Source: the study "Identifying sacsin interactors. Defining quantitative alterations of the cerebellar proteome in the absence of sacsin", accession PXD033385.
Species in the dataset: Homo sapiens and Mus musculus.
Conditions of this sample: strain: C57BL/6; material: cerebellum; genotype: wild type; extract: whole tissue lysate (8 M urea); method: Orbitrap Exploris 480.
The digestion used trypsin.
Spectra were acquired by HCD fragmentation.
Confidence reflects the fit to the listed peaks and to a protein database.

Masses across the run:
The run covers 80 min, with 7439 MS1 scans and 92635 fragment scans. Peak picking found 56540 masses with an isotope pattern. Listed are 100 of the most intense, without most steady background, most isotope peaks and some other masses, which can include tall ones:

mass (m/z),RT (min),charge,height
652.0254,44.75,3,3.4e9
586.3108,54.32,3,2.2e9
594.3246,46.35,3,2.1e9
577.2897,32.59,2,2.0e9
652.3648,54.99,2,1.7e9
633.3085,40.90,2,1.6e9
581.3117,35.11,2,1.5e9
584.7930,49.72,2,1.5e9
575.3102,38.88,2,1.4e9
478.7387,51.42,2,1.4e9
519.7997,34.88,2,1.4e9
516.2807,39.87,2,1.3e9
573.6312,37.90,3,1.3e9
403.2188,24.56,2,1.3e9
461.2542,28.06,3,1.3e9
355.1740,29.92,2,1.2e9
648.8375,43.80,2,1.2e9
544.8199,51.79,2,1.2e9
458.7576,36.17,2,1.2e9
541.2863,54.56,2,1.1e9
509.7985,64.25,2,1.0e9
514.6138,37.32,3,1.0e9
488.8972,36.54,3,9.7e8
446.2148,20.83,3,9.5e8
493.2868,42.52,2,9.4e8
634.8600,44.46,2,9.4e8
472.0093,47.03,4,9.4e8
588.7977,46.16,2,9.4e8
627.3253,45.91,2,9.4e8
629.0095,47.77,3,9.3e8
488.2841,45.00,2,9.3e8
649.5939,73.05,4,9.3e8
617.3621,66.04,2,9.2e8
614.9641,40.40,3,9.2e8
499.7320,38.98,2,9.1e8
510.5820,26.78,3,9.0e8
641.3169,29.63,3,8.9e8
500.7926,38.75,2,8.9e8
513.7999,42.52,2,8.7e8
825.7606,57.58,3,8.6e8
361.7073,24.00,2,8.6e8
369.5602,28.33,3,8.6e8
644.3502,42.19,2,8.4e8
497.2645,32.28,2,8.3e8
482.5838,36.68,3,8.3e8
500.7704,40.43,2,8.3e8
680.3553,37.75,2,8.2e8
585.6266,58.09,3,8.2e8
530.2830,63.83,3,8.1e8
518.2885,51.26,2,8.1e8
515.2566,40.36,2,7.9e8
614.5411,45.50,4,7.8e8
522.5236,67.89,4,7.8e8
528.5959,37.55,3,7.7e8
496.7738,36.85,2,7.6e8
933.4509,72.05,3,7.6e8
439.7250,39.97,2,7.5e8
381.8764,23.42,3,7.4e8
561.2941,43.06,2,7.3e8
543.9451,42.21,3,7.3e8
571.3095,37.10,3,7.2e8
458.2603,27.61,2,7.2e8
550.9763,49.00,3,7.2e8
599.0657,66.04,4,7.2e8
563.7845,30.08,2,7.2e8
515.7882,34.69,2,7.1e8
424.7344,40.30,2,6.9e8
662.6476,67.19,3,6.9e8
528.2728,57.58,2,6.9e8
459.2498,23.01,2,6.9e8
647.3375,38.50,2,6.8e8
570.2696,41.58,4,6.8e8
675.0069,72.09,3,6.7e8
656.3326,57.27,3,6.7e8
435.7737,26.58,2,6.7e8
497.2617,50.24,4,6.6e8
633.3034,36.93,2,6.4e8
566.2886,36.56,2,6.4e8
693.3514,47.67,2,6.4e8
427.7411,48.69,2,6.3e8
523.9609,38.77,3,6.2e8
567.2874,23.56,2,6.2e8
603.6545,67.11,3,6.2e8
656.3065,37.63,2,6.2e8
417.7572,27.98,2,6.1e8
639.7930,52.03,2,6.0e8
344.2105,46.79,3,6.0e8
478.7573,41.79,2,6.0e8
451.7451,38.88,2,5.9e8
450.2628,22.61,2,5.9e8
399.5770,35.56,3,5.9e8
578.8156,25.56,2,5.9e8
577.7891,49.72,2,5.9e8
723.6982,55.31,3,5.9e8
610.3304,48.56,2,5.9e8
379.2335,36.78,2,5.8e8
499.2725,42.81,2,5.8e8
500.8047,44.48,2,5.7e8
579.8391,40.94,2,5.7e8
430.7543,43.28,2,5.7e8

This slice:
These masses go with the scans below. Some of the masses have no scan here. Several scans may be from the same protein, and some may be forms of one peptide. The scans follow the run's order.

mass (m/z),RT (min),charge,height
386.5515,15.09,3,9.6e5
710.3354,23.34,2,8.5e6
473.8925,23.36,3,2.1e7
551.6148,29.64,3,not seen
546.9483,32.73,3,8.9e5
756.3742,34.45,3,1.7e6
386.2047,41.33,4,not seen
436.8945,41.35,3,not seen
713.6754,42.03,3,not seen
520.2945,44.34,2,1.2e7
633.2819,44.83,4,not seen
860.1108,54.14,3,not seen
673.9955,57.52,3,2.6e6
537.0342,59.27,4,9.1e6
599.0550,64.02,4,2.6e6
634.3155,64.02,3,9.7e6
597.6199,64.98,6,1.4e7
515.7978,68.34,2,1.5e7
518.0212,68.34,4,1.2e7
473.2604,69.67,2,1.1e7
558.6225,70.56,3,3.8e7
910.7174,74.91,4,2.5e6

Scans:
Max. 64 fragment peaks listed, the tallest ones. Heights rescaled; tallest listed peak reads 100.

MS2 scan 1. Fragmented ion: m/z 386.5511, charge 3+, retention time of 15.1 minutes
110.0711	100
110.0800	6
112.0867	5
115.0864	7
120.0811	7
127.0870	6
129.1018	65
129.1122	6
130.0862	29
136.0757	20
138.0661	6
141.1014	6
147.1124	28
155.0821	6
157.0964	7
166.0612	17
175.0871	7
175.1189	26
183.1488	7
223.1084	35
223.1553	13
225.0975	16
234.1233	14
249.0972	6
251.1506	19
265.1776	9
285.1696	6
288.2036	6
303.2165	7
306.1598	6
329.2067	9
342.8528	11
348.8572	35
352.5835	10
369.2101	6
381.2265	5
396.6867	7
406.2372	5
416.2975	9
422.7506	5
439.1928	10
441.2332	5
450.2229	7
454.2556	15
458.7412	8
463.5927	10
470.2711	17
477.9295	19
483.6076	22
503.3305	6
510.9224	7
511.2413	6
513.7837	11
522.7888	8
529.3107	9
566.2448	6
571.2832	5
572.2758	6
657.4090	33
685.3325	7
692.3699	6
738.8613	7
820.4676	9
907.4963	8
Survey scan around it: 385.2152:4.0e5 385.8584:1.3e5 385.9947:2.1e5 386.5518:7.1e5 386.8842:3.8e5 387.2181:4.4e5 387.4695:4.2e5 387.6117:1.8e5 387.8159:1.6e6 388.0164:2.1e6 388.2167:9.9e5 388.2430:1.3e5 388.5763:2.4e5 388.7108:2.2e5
Fragment matches: 147.1124 is y(1); 303.2165 is y(2); 416.2975 is y(3); 503.3305 is y(4); 657.4090 is y(6); 329.2067 is y(6)^2; 820.4676 is y(7); 907.4963 is y(8); 454.2556 is y(8)^2; 522.7888 is y(9)^2; 348.8572 is y(9)^3; 251.1506 is b(2); 572.2758 is b(5); 129.1018 is y(1)-18; 130.0862 is y(1)-17; 285.1696 is y(5)-17^2; 513.7837 is y(9)-18^2; 223.1553 is a(2); 110.0711 is imm(H); 112.0867 is imm(R-17); 129.1122 is imm(R); 136.0757 is imm(Y)
Leading candidate: LHSYAT[-18.0106]SIRK 85%; none of these 15%

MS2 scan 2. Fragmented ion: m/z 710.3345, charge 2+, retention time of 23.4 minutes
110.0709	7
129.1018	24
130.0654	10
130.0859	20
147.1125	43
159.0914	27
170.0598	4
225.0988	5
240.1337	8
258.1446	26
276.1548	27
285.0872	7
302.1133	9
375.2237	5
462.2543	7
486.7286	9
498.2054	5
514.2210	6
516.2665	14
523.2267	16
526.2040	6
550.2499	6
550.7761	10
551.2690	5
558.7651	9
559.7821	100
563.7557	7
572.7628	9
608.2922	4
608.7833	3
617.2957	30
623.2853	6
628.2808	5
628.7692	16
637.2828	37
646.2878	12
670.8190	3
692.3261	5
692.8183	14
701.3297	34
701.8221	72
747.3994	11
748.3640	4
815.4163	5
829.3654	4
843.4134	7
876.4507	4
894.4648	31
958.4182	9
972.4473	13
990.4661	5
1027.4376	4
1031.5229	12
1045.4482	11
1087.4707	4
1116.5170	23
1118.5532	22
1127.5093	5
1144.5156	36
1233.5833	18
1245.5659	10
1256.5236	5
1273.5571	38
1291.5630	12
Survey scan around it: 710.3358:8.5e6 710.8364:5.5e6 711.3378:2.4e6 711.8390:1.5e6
Fragment matches: 147.1125 is y(1); 276.1548 is y(2); 375.2237 is y(3); 462.2543 is y(4); 747.3994 is y(6); 894.4648 is y(7); 1031.5229 is y(8); 516.2665 is y(8)^2; 1118.5532 is y(9); 559.7821 is y(9)^2; 1233.5833 is y(10); 617.2957 is y(10)^2; 302.1133 is b(2); 526.2040 is b(4); 829.3654 is b(6); 958.4182 is b(7); 1045.4482 is b(8); 523.2267 is b(8)^2; 1144.5156 is b(9); 572.7628 is b(9)^2; 1273.5571 is b(10); 637.2828 is b(10)^2; 129.1018 is y(1)-18; 130.0859 is y(1)-17; 258.1446 is y(2)-18; 876.4507 is y(7)-18; 550.7761 is y(9)-18^2; 551.2690 is y(9)-17^2; 608.2922 is y(10)-18^2; 608.7833 is y(10)-17^2; 1027.4376 is b(8)-18; 514.2210 is b(8)-18^2; 563.7557 is b(9)-18^2; 1256.5236 is b(10)-17; 628.2808 is b(10)-18^2; 628.7692 is b(10)-17^2; 498.2054 is a(4); 1116.5170 is a(9); 1245.5659 is a(10); 701.3297 is precursor-18^2; 701.8221 is precursor-17^2; 225.0988 is SH internal; 110.0709 is imm(H); 159.0914 is imm(W)
Leading candidate: WDSHFRESVEK 99%

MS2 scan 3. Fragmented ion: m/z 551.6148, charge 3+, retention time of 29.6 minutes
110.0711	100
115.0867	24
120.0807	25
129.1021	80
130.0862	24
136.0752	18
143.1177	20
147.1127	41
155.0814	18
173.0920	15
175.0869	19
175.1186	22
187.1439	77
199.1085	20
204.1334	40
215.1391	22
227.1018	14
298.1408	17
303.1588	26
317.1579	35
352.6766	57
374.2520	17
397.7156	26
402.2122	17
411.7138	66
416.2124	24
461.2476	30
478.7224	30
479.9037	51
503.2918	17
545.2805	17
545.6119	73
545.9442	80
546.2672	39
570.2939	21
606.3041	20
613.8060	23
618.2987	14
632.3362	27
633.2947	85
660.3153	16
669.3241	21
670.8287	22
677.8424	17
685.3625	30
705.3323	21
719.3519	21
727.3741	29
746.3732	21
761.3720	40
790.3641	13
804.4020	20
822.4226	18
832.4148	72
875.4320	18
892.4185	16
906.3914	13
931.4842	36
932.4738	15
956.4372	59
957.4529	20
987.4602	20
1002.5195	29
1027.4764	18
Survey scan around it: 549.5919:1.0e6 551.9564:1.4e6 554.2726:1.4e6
Fragment matches: 147.1127 is y(1); 374.2520 is y(3); 503.2918 is y(4); 632.3362 is y(5); 761.3720 is y(6); 832.4148 is y(7); 931.4842 is y(8); 1002.5195 is y(9); 570.2939 is y(10)^2; 613.8060 is y(11)^2; 677.8424 is y(12)^2; 727.3741 is y(13)^2; 129.1021 is y(1)-18; 130.0862 is y(1)-17; 669.3241 is y(12)-17^2; 317.1579 is b(6)-18^2; 705.3323 is b(7)-17; 352.6766 is b(7)-18^2; 804.4020 is b(8)-17; 402.2122 is b(8)-18^2; 875.4320 is b(9)-17; 545.6119 is precursor-18^3; 545.9442 is precursor-17^3; 110.0711 is imm(H)
Leading candidate: QAVQSHAVAEEEARK 99%

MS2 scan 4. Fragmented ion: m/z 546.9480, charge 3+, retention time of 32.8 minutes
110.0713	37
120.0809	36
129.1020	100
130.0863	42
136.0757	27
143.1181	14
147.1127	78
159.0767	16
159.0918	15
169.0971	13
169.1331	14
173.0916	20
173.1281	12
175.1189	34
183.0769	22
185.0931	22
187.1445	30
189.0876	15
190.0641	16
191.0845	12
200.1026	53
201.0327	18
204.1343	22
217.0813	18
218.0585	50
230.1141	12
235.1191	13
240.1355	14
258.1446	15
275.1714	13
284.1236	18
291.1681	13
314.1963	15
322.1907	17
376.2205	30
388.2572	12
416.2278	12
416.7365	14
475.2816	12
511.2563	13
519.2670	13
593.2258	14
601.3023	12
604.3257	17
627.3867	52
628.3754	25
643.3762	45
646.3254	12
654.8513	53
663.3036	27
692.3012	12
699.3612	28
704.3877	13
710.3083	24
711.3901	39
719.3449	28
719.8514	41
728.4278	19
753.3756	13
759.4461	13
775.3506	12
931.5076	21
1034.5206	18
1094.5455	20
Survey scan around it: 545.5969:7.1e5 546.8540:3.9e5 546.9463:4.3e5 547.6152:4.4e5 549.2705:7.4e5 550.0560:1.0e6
Fragment matches: 147.1127 is y(1); 275.1714 is y(2); 388.2572 is y(3); 931.5076 is y(9); 1094.5455 is y(10); 604.3257 is y(11)^2; 654.8513 is y(12)^2; 711.3901 is y(13)^2; 218.0585 is b(2); 129.1020 is y(1)-18; 130.0863 is y(1)-17; 258.1446 is y(2)-17; 646.3254 is y(12)-17^2; 190.0641 is a(2); 136.0757 is imm(Y)
Leading candidate: GC[+57.0215]LTLYTGRGGDLQK 99%

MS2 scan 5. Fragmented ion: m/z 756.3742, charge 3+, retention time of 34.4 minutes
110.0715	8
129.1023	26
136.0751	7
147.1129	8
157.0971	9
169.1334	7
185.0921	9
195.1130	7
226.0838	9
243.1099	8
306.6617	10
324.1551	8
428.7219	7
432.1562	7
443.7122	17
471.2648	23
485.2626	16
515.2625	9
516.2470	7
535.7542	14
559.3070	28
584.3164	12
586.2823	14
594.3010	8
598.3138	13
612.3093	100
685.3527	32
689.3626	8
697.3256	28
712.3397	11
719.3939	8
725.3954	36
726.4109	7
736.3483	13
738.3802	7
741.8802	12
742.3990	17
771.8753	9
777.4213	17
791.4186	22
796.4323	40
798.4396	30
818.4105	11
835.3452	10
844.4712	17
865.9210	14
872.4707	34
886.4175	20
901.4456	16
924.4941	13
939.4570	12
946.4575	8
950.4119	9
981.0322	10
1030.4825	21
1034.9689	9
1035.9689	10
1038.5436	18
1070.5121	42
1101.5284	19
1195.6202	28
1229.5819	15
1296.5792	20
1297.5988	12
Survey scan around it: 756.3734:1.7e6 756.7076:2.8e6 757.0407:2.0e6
Fragment matches: 147.1129 is y(1); 515.2625 is y(5); 612.3093 is y(6); 306.6617 is y(6)^2; 725.3954 is y(7); 796.4323 is y(8); 924.4941 is y(9); 1038.5436 is y(10); 586.2823 is b(6); 685.3527 is b(7); 798.4396 is b(8); 901.4456 is b(9); 1030.4825 is b(10); 1101.5284 is b(11); 1229.5819 is b(12); 736.3483 is b(14)^2; 771.8753 is b(15)^2; 129.1023 is y(1)-18; 594.3010 is y(6)-18; 946.4575 is y(19)-17^2; 157.0971 is PS-28 internal; 185.0921 is PS internal; 243.1099 is QN internal; 432.1562 is CEAQ internal; 110.0715 is imm(H)
Leading candidate: KDDGGIVICEAQNQALPSGHSK 99%

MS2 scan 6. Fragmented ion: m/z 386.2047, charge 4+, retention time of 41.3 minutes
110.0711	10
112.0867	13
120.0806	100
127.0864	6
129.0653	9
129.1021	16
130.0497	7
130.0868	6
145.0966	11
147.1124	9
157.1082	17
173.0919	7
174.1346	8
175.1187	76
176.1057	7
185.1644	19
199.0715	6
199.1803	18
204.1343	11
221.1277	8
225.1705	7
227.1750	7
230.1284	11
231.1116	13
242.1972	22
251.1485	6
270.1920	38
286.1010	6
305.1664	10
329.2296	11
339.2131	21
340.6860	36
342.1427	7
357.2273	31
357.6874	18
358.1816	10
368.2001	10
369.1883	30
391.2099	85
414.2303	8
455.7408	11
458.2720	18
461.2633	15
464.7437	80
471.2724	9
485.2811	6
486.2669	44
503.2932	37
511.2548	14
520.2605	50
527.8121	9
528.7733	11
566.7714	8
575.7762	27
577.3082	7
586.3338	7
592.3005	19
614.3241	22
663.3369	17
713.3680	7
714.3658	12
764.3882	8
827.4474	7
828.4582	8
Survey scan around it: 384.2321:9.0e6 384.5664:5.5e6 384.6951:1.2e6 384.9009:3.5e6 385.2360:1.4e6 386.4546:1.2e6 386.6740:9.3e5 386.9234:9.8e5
Fragment matches: 175.1187 is y(1); 305.1664 is y(4)^2; 340.6860 is y(5)^2; 391.2099 is y(6)^2; 464.7437 is y(7)^2; 528.7733 is y(8)^2; 270.1920 is b(2); 357.2273 is b(3); 486.2669 is b(4); 614.3241 is b(5); 157.1082 is y(1)-18; 461.2633 is y(3)-17; 592.3005 is y(4)-17; 663.3369 is y(5)-17; 764.3882 is y(6)-17; 455.7408 is y(7)-18^2; 520.2605 is y(8)-17^2; 127.0864 is b(2)-17^2; 339.2131 is b(3)-18; 242.1972 is a(2); 329.2296 is a(3); 458.2720 is a(4); 586.3338 is a(5); 145.0966 is TA-28 internal; 173.0919 is TA internal; 112.0867 is imm(R-17); 120.0806 is imm(F)
Leading candidate: RISEQFTAMFRR 99%

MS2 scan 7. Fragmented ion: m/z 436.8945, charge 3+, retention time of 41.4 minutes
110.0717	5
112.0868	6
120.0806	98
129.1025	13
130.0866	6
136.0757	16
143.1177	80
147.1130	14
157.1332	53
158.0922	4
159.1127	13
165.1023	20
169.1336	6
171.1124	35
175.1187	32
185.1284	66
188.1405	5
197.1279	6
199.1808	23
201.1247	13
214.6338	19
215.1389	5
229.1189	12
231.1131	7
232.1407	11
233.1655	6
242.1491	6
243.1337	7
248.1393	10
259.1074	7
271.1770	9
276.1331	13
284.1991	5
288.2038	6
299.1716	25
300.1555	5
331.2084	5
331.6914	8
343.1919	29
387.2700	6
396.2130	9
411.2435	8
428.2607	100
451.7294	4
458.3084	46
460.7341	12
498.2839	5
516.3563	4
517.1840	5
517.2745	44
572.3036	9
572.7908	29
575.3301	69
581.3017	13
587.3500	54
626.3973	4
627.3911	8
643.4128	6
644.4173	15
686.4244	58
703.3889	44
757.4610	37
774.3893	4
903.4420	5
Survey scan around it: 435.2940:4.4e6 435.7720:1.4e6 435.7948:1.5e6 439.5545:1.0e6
Fragment matches: 175.1187 is y(1); 331.6914 is y(5)^2; 396.2130 is y(6)^2; 460.7341 is y(7)^2; 517.2745 is y(8)^2; 581.3017 is y(9)^2; 276.1331 is b(2); 158.0922 is y(1)-17; 411.2435 is y(3)-17; 498.2839 is y(4)-17; 774.3893 is y(6)-17; 903.4420 is y(7)-17; 451.7294 is y(7)-18^2; 572.3036 is y(9)-18^2; 572.7908 is y(9)-17^2; 259.1074 is b(2)-17; 248.1393 is a(2); 112.0868 is imm(R-17); 120.0806 is imm(F)
Leading candidate: FQLEEFSPRR 99%

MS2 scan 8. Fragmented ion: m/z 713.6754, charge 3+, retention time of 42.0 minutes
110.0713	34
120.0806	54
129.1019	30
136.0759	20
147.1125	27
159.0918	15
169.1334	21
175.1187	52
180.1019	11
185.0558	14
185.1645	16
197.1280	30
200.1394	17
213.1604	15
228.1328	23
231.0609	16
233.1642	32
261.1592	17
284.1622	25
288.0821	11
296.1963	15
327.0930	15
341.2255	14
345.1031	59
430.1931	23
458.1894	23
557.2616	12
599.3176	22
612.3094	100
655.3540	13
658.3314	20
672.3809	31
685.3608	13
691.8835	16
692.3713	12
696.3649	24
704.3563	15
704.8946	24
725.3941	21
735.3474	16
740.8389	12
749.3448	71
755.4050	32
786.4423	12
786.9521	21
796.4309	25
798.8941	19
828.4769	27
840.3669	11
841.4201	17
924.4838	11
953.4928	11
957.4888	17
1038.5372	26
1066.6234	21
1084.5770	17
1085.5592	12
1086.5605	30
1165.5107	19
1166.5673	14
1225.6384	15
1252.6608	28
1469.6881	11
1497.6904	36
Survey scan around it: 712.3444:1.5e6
Relative to scan 5, the neutral mass is about 128.10 Da lighter. Shared peaks include that scan's y(1), y(6), y(7), y(8), y(9) and y(10). Shifted by that mass: scan 5's b(6) to 458.1894 (b(5) here), b(7) to 557.2616 (b(6) here).
Fragment matches: 147.1125 is y(1); 612.3094 is y(6); 725.3941 is y(7); 796.4309 is y(8); 924.4838 is y(9); 1038.5372 is y(10); 1469.6881 is y(14); 735.3474 is y(14)^2; 841.4201 is y(16)^2; 231.0609 is b(2); 288.0821 is b(3); 345.1031 is b(4); 458.1894 is b(5); 557.2616 is b(6); 129.1019 is y(1)-18; 327.0930 is b(4)-18; 430.1931 is a(5); 228.1328 is GGI internal; 110.0713 is imm(H)
Leading candidate: DDGGIVICEAQNQALPSGHSK 99%

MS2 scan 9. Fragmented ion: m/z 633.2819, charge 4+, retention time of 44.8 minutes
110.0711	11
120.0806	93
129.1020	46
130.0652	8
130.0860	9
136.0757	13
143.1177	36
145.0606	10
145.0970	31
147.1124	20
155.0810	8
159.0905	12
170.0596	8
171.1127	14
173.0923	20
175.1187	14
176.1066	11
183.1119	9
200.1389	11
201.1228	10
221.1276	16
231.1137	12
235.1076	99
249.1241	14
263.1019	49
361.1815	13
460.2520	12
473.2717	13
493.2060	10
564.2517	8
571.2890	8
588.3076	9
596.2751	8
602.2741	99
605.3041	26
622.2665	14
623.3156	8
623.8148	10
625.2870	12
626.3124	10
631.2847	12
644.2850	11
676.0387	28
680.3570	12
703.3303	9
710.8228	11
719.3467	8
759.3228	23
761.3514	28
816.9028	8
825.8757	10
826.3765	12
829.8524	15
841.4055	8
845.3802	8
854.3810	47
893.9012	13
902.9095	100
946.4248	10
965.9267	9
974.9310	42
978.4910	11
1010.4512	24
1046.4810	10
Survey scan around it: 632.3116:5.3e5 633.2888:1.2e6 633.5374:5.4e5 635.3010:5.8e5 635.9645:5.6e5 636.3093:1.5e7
Fragment matches: 147.1124 is y(1); 622.2665 is y(6); 759.3228 is y(7); 710.8228 is y(13)^2; 761.3514 is y(14)^2; 825.8757 is y(15)^2; 854.3810 is y(16)^2; 902.9095 is y(17)^2; 602.2741 is y(17)^3; 946.4248 is y(18)^2; 631.2847 is y(18)^3; 974.9310 is y(19)^2; 1010.4512 is y(20)^2; 263.1019 is b(2); 129.1020 is y(1)-18; 130.0860 is y(1)-17; 845.3802 is y(16)-18^2; 893.9012 is y(17)-18^2; 965.9267 is y(19)-18^2; 493.2060 is b(4)-18; 235.1076 is a(2); 145.0606 is GS internal; 145.0970 is TA-28 internal; 155.0810 is PG internal; 173.0923 is TA internal; 221.1276 is FT-28 internal; 231.1137 is FT-18 internal; 249.1241 is FT internal; 110.0711 is imm(H); 120.0806 is imm(F); 826.3765 is y(15)^2 13C
Leading candidate: DFFTAGSPGETAFRATDHGSESDK 99%

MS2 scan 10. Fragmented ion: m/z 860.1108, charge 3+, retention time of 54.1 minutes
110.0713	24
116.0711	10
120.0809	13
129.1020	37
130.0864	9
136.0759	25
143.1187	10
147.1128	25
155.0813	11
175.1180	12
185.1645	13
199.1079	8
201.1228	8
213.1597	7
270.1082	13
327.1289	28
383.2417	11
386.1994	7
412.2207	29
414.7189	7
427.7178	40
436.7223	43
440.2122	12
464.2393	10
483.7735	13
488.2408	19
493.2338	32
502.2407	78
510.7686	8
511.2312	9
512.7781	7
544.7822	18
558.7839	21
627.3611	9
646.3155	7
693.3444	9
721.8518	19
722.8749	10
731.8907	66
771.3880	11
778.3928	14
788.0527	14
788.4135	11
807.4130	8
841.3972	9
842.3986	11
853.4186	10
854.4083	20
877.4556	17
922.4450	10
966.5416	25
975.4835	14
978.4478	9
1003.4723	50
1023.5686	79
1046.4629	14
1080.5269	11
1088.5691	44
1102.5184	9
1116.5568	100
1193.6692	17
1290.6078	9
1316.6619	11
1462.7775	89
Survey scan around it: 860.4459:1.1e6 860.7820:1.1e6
Fragment matches: 147.1128 is y(1); 383.2417 is y(3); 627.3611 is y(5); 966.5416 is y(8); 483.7735 is y(8)^2; 1023.5686 is y(9); 1193.6692 is y(11); 1462.7775 is y(14); 731.8907 is y(14)^2; 771.3880 is b(7); 386.1994 is b(7)^2; 436.7223 is b(8)^2; 1003.4723 is b(9); 502.2407 is b(9)^2; 1116.5568 is b(10); 558.7839 is b(10)^2; 693.3444 is b(13)^2; 721.8518 is b(14)^2; 778.3928 is b(15)^2; 129.1020 is y(1)-18; 130.0864 is y(1)-17; 722.8749 is y(14)-18^2; 427.7178 is b(8)-18^2; 493.2338 is b(9)-18^2; 975.4835 is a(9); 1088.5691 is a(10); 155.0813 is PG internal; 201.1228 is TV internal; 270.1082 is PGD internal; 327.1289 is PGDG internal; 440.2122 is PGDGI internal; 110.0713 is imm(H); 136.0759 is imm(Y)
Leading candidate: YGGRHTVTMIPGDGIGPELMLHVK 90%

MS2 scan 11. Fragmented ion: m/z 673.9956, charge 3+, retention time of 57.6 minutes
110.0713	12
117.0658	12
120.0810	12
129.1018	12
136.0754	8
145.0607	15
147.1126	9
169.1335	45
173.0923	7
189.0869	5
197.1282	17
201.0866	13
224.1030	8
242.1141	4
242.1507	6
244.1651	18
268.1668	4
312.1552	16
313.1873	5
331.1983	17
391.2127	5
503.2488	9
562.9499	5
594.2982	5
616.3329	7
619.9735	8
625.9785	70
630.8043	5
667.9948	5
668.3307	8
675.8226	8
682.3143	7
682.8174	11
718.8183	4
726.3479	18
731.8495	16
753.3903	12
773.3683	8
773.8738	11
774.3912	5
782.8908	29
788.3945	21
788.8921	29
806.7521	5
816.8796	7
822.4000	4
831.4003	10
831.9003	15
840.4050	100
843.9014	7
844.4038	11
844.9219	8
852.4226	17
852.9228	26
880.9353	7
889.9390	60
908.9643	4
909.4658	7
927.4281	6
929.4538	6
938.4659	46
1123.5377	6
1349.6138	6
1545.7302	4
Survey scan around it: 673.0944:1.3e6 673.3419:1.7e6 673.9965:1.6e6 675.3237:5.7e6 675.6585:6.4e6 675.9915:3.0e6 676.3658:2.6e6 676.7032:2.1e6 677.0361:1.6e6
Fragment matches: 147.1126 is y(1); 244.1651 is y(2); 331.1983 is y(3); 503.2488 is y(5); 616.3329 is y(6); 753.3903 is y(7); 594.2982 is y(10)^2; 675.8226 is y(11)^2; 726.3479 is y(12)^2; 782.8908 is y(13)^2; 840.4050 is y(14)^2; 889.9390 is y(15)^2; 938.4659 is y(16)^2; 625.9785 is y(16)^3; 145.0607 is b(2); 242.1141 is b(3); 129.1018 is y(1)-18; 313.1873 is y(3)-18; 831.4003 is y(14)-18^2; 831.9003 is y(14)-17^2; 880.9353 is y(15)-18^2; 929.4538 is y(16)-18^2; 224.1030 is b(3)-18; 117.0658 is a(2); 667.9948 is precursor-18^3; 668.3307 is precursor-17^3; 169.1335 is PV-28 internal; 197.1282 is PV internal; 312.1552 is PVD internal; 110.0713 is imm(H); 136.0754 is imm(Y)
Leading candidate: GSPVDLTYRYDHLGDSPK 99%

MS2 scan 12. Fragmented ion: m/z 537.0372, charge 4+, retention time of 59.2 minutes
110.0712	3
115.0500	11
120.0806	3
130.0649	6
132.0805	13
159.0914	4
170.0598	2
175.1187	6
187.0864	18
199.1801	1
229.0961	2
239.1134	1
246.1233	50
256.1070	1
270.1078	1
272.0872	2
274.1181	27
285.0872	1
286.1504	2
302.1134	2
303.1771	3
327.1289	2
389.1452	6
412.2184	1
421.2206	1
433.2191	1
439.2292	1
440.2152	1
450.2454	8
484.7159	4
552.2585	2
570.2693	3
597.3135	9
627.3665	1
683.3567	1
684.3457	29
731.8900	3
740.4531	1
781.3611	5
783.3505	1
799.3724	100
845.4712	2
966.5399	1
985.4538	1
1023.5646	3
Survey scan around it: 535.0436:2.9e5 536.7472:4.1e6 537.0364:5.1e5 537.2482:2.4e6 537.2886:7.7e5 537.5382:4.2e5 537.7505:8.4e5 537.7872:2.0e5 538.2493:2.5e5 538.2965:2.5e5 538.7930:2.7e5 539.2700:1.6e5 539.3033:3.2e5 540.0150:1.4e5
Compared with scan 10, the neutral mass is about 433.19 Da lighter. Shared peaks include that scan's y(5), y(8), y(9) and y(14)^2. Shifted by that mass: scan 10's b(9) to 570.2693 (b(5) here), b(10) to 683.3567 (b(6) here).
Fragment matches: 627.3665 is y(5); 740.4531 is y(6); 966.5399 is y(8); 1023.5646 is y(9); 731.8900 is y(14)^2; 239.1134 is b(2); 439.2292 is b(4); 570.2693 is b(5); 683.3567 is b(6); 421.2206 is b(4)-18; 552.2585 is b(5)-18; 110.0712 is imm(H)
Leading candidate: HTVTMIPGDGIGPELMLHVK 90%

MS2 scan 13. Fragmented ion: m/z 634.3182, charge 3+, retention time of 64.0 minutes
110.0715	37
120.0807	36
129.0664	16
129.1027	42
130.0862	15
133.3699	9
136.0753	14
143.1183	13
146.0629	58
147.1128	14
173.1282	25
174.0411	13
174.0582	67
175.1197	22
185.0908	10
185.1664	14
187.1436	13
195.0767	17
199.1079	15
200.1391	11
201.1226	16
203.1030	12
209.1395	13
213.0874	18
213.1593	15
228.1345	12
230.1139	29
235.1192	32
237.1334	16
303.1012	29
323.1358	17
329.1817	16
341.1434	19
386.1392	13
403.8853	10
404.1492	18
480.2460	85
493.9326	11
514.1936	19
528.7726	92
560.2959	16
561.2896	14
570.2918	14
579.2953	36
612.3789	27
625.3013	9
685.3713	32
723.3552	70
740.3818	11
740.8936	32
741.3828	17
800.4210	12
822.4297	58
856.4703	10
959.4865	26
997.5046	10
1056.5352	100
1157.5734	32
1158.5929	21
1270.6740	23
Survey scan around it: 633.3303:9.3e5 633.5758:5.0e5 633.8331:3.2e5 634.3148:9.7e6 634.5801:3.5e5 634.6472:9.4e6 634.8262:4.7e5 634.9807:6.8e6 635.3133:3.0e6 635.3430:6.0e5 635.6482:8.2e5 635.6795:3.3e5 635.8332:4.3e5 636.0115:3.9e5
Fragment matches: 175.1197 is y(1); 560.2959 is y(4); 723.3552 is y(5); 822.4297 is y(6); 959.4865 is y(7); 480.2460 is y(7)^2; 1056.5352 is y(8); 528.7726 is y(8)^2; 1157.5734 is y(9); 579.2953 is y(9)^2; 1270.6740 is y(10); 685.3713 is y(11)^2; 174.0582 is b(1); 303.1012 is b(2); 404.1492 is b(3); 570.2918 is y(9)-18^2; 740.8936 is y(12)-17^2; 386.1392 is b(3)-18; 514.1936 is b(4)-18; 146.0629 is a(1); 185.1664 is VL-28 internal; 199.1079 is TP internal; 200.1391 is QV-28 internal; 209.1395 is HV-28 internal; 213.1593 is VL internal; 228.1345 is QV internal; 230.1139 is TQ internal; 235.1192 is PH internal; 237.1334 is HV internal; 329.1817 is TQV internal; 110.0715 is imm(H); 136.0753 is imm(Y)
Leading candidate: [+42.0106]-METQVLTPHVYWAQR 99%

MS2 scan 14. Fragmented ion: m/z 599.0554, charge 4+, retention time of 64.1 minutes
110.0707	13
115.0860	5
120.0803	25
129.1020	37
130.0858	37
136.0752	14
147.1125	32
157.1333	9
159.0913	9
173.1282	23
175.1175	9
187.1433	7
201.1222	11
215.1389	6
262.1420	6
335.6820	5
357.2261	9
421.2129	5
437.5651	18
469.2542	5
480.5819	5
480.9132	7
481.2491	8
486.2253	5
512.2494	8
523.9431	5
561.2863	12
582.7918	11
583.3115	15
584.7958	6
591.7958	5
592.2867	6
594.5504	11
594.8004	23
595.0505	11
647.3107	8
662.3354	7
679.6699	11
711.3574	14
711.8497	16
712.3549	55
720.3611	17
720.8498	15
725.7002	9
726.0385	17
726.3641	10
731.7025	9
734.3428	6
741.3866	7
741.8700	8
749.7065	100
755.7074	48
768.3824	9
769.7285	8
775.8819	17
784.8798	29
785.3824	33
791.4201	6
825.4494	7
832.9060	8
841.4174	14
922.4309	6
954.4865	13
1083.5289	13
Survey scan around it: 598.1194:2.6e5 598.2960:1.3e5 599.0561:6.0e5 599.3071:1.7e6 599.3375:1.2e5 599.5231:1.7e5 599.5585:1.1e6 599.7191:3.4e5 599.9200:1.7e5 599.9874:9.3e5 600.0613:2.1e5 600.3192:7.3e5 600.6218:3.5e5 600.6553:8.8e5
Fragment matches: 147.1125 is y(1); 262.1420 is y(2); 841.4174 is y(6); 421.2129 is y(6)^2; 437.5651 is y(10)^3; 720.3611 is y(11)^2; 480.5819 is y(11)^3; 784.8798 is y(12)^2; 561.2863 is y(13)^3; 647.3107 is y(15)^3; 679.6699 is y(16)^3; 731.7025 is y(17)^3; 201.1222 is b(2); 357.2261 is b(3); 583.3115 is b(5); 712.3549 is b(6); 825.4494 is b(7); 954.4865 is b(8); 1083.5289 is b(9); 741.3866 is b(12)^2; 662.3354 is b(16)^3; 711.3574 is b(17)^3; 749.7065 is b(18)^3; 129.1020 is y(1)-18; 130.0858 is y(1)-17; 512.2494 is y(8)-18^2; 711.8497 is y(11)-17^2; 775.8819 is y(12)-18^2; 832.9060 is y(13)-17^2; 768.3824 is b(13)-17^2; 173.1282 is a(2); 594.5504 is precursor-18^4; 594.8004 is precursor-17^4; 120.0803 is imm(F); 480.9132 is y(11)^3 13C; 481.2491 is y(11)^3 13C2; 595.0505 is precursor-17^4 13C; 785.3824 is y(12)^2 13C
Leading candidate: SLRPEEIEELREAFREFDK 99%

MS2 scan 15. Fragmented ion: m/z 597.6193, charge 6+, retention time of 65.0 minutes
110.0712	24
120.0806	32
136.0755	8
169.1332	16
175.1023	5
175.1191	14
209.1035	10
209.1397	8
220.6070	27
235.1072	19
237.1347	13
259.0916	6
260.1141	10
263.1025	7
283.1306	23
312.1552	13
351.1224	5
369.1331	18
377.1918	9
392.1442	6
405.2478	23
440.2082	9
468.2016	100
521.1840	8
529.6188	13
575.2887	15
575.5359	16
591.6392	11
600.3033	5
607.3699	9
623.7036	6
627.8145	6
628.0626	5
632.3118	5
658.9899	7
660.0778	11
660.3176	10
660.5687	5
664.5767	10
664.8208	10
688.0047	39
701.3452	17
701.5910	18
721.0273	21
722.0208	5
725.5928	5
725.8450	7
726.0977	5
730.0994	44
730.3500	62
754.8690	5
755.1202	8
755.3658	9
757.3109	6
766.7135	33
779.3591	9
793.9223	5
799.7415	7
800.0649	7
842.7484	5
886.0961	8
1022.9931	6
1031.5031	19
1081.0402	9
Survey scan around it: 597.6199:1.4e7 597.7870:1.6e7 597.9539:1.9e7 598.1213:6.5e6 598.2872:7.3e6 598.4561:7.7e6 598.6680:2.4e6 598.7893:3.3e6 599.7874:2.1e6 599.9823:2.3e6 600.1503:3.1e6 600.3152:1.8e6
Fragment matches: 175.1191 is y(1); 607.3699 is y(10)^2; 405.2478 is y(10)^3; 793.9223 is y(13)^2; 529.6188 is y(13)^3; 591.6392 is y(15)^3; 658.9899 is y(17)^3; 1031.5031 is y(18)^2; 688.0047 is y(18)^3; 1081.0402 is y(19)^2; 721.0273 is y(19)^3; 766.7135 is y(20)^3; 799.7415 is y(21)^3; 842.7484 is y(22)^3; 209.1035 is b(2); 369.1331 is b(3); 468.2016 is b(4); 283.1306 is b(5)^2; 779.3591 is b(7); 1022.9931 is y(18)-17^2; 351.1224 is b(3)-18; 440.2082 is a(4); 209.1397 is VH-28 internal; 235.1072 is DF-28 internal; 237.1347 is VH internal; 259.0916 is EE internal; 263.1025 is DF internal; 312.1552 is PVD internal; 392.1442 is DFE internal; 521.1840 is DFEE internal; 110.0712 is imm(H); 120.0806 is imm(F)
Leading candidate: HAC[+57.0215]VPVDFEEVHVSSN[+0.9840]ADEEDIRNAIMAIRR 85%; none of these 15%

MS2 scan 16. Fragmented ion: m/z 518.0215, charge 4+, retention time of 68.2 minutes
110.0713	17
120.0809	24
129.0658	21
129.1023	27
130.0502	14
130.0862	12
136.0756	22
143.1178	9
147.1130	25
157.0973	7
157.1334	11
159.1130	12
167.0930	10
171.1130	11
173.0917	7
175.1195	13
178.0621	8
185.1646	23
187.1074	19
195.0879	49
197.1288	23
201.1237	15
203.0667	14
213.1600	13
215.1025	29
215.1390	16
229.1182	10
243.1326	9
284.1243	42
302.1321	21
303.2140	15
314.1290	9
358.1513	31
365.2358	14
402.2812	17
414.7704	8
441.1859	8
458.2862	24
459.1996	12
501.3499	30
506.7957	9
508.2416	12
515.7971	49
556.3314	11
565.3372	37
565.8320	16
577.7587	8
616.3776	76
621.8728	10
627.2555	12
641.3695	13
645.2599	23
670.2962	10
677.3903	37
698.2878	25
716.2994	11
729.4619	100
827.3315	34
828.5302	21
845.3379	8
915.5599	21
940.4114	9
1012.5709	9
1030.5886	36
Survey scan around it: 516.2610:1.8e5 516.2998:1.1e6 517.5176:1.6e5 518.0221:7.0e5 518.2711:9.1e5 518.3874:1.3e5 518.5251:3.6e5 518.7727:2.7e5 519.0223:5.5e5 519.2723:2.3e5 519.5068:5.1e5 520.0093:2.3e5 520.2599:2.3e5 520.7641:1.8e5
Fragment matches: -
Leading candidate: none found

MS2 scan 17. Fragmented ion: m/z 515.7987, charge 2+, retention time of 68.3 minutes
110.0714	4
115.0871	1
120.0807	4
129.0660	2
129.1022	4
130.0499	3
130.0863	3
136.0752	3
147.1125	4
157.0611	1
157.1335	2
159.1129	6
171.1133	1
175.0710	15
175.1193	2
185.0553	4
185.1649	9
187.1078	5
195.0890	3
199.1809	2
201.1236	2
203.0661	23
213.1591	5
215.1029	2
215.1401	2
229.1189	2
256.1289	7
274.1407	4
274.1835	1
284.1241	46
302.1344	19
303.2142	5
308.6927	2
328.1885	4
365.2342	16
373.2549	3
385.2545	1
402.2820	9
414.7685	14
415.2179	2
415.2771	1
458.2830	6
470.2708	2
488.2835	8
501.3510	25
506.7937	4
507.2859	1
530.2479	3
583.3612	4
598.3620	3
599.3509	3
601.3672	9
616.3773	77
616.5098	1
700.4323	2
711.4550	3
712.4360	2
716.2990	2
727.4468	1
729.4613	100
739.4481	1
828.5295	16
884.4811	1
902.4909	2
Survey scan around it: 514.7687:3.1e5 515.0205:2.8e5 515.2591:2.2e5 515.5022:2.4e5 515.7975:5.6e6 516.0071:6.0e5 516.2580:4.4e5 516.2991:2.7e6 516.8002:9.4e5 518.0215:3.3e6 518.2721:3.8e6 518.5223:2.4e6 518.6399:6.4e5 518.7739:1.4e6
Fragment matches: 147.1125 is y(1); 303.2142 is y(2); 402.2820 is y(3); 501.3510 is y(4); 616.3773 is y(5); 308.6927 is y(5)^2; 729.4613 is y(6); 365.2342 is y(6)^2; 828.5295 is y(7); 414.7685 is y(7)^2; 458.2830 is y(8)^2; 203.0661 is b(2); 302.1344 is b(3); 415.2179 is b(4); 530.2479 is b(5); 884.4811 is b(8); 129.1022 is y(1)-18; 130.0863 is y(1)-17; 385.2545 is y(3)-17; 598.3620 is y(5)-18; 599.3509 is y(5)-17; 711.4550 is y(6)-18; 712.4360 is y(6)-17; 185.0553 is b(2)-18; 284.1241 is b(3)-18; 175.0710 is a(2); 274.1407 is a(3); 506.7937 is precursor-18^2; 507.2859 is precursor-17^2; 159.1129 is SV-28 internal; 185.1649 is VL-28 internal; 187.1078 is SV internal; 201.1236 is LD-28 internal; 213.1591 is VL internal; 215.1029 is DV internal; 229.1189 is LD internal; 328.1885 is VLD internal; 470.2708 is DVVR internal
Leading candidate: DSVLDVVRK 99%

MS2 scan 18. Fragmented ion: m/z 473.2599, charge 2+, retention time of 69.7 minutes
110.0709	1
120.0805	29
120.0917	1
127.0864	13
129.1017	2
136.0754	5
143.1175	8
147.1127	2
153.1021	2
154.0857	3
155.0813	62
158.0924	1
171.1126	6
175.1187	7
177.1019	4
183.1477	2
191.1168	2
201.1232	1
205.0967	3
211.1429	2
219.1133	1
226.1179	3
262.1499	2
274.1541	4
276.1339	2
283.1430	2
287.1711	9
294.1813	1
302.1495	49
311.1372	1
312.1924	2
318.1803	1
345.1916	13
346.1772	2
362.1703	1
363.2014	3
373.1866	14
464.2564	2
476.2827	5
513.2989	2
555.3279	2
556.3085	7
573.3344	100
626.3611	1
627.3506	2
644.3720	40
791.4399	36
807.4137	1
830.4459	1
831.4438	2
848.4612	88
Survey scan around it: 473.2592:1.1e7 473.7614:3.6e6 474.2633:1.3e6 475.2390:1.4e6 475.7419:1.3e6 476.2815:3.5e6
Fragment matches: 175.1187 is y(1); 262.1499 is y(2); 363.2014 is y(3); 476.2827 is y(4); 573.3344 is y(5); 287.1711 is y(5)^2; 644.3720 is y(6); 791.4399 is y(7); 848.4612 is y(8); 155.0813 is b(2); 302.1495 is b(3); 373.1866 is b(4); 158.0924 is y(1)-17; 345.1916 is y(3)-18; 555.3279 is y(5)-18; 556.3085 is y(5)-17; 626.3611 is y(6)-18; 627.3506 is y(6)-17; 830.4459 is y(8)-18; 127.0864 is a(2); 274.1541 is a(3); 464.2564 is precursor-18^2; 177.1019 is GF-28 internal; 183.1477 is PL-28 internal; 191.1168 is FA-28 internal; 205.0967 is GF internal; 211.1429 is PL internal; 219.1133 is FA internal; 276.1339 is GFA internal; 294.1813 is PLT-18 internal; 312.1924 is PLT internal; 120.0805 is imm(F)
Leading candidate: PGFAPLTSR 99%

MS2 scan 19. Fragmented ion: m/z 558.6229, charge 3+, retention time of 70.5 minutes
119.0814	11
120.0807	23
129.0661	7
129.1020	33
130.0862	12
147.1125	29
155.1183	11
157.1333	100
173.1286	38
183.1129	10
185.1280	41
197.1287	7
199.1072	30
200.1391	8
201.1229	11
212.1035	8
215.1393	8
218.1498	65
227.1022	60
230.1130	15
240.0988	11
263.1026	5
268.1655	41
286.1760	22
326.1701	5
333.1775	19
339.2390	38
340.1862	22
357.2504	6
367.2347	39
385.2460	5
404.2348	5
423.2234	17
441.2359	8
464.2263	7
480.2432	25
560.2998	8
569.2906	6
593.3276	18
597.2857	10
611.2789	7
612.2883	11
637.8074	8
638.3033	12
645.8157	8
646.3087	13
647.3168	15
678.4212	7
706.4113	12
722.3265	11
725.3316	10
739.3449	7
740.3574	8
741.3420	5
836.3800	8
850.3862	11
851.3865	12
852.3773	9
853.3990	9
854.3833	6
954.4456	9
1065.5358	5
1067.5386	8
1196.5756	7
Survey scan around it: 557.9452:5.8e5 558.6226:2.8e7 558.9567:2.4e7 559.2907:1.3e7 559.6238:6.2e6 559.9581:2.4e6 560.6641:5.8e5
Fragment matches: -
Leading candidate: unknown

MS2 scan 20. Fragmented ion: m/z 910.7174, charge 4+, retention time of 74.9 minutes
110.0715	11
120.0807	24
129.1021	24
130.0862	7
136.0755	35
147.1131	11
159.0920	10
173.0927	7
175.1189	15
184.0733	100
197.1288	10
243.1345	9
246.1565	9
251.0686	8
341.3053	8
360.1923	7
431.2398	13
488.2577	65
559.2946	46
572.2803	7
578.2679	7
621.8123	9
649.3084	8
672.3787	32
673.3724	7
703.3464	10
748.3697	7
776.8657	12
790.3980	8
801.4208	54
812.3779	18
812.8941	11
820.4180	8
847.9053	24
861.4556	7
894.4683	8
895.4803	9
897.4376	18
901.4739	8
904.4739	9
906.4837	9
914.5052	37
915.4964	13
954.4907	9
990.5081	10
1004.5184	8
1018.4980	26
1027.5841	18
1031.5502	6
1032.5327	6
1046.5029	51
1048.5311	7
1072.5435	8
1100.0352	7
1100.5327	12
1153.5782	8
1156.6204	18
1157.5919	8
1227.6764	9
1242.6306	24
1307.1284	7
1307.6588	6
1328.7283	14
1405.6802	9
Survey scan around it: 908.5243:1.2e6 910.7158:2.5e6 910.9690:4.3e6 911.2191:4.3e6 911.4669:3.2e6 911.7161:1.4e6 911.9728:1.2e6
Fragment matches: 175.1189 is y(1); 246.1565 is y(2); 431.2398 is y(4); 488.2577 is y(5); 559.2946 is y(6); 672.3787 is y(7); 801.4208 is y(8); 914.5052 is y(9); 1027.5841 is y(10); 1156.6204 is y(11); 1227.6764 is y(12); 1328.7283 is y(13); 790.3980 is b(7); 1046.5029 is b(11); 572.2803 is b(12)^2; 1242.6306 is b(13); 621.8123 is b(13)^2; 1405.6802 is b(14); 703.3464 is b(14)^2; 776.8657 is b(15)^2; 812.3779 is b(16)^2; 847.9053 is b(17)^2; 897.4376 is b(18)^2; 1018.4980 is b(20)^2; 1100.0352 is b(21)^2; 1307.1284 is b(25)^2; 915.4964 is y(17)-17^2; 173.0927 is TA internal; 197.1288 is PV internal; 243.1345 is LE internal; 360.1923 is PVY internal; 578.2679 is PVYM[+15.9949]A internal; 136.0755 is imm(Y); 1100.5327 is b(21)^2 13C
Leading candidate: GNYAERVGAGAPVYM[+15.9949]AAVLEYLTAEILELAGNAAR 99%

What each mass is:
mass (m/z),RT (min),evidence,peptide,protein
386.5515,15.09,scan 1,LHSYAT[-18.0106]SIRK,Idh3g
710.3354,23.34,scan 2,WDSHFRESVEK,Immt
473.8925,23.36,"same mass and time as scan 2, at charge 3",WDSHFRESVEK,Immt
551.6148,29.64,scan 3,QAVQSHAVAEEEARK,Immt
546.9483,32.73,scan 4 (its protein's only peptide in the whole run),GC[+57.0215]LTLYTGRGGDLQK,Nabp2 (rests on one peptide)
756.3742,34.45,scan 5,KDDGGIVICEAQNQALPSGHSK,Cadm4
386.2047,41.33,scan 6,RISEQFTAMFRR,Tubb4b (or a close relative)
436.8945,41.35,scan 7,FQLEEFSPRR,Cadm4
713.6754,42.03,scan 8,DDGGIVICEAQNQALPSGHSK,Cadm4
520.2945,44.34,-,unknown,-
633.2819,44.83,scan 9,DFFTAGSPGETAFRATDHGSESDK,Opa1
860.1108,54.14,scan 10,YGGRHTVTMIPGDGIGPELMLHVK,Idh3g
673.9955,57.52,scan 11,GSPVDLTYRYDHLGDSPK,Ndufs1
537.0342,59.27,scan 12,HTVTMIPGDGIGPELMLHVK,Idh3g
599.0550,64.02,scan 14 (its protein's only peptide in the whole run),SLRPEEIEELREAFREFDK,Cabp1 (rests on one peptide)
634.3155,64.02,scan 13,[+42.0106]-METQVLTPHVYWAQR,Hacd3
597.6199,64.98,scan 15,HAC[+57.0215]VPVDFEEVHVSSN[+0.9840]ADEEDIRNAIMAIRR,Idh3g
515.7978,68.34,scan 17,DSVLDVVRK,Tubb4b (or a close relative)
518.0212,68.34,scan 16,unknown,-
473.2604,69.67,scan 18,PGFAPLTSR,Tubb4b (or a close relative)
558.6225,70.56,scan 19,unknown,-
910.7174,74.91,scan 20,GNYAERVGAGAPVYM[+15.9949]AAVLEYLTAEILELAGNAAR,Hist2h2aa1 (or a close relative)

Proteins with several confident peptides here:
- Scans 1, 10, 12 and 15: 4 peptides of Isocitrate dehydrogenase [NAD] subunit gamma 1, mitochondrial (Idh3g, P70404). These scans cover residues 51-74, 79-109 and 341-350 of its 393 residues.
- Scans 2 and 3: 2 peptides of MICOS complex subunit Mic60 (Immt, Q8CAQ8). These scans cover residues 67-77 and 550-564 of its 757 residues.
- Scans 5, 7 and 8: 3 peptides of Cell adhesion molecule 4 (Cadm4, Q8R464). These scans cover residues 77-86 and 191-212 of its 388 residues.
- Scans 6, 17 and 18: 3 peptides of Tubulin beta-4B chain (Tubb4b, P68372). These scans cover residues 114-122, 268-276 and 380-391 of its 445 residues. Each could also come from a close relative.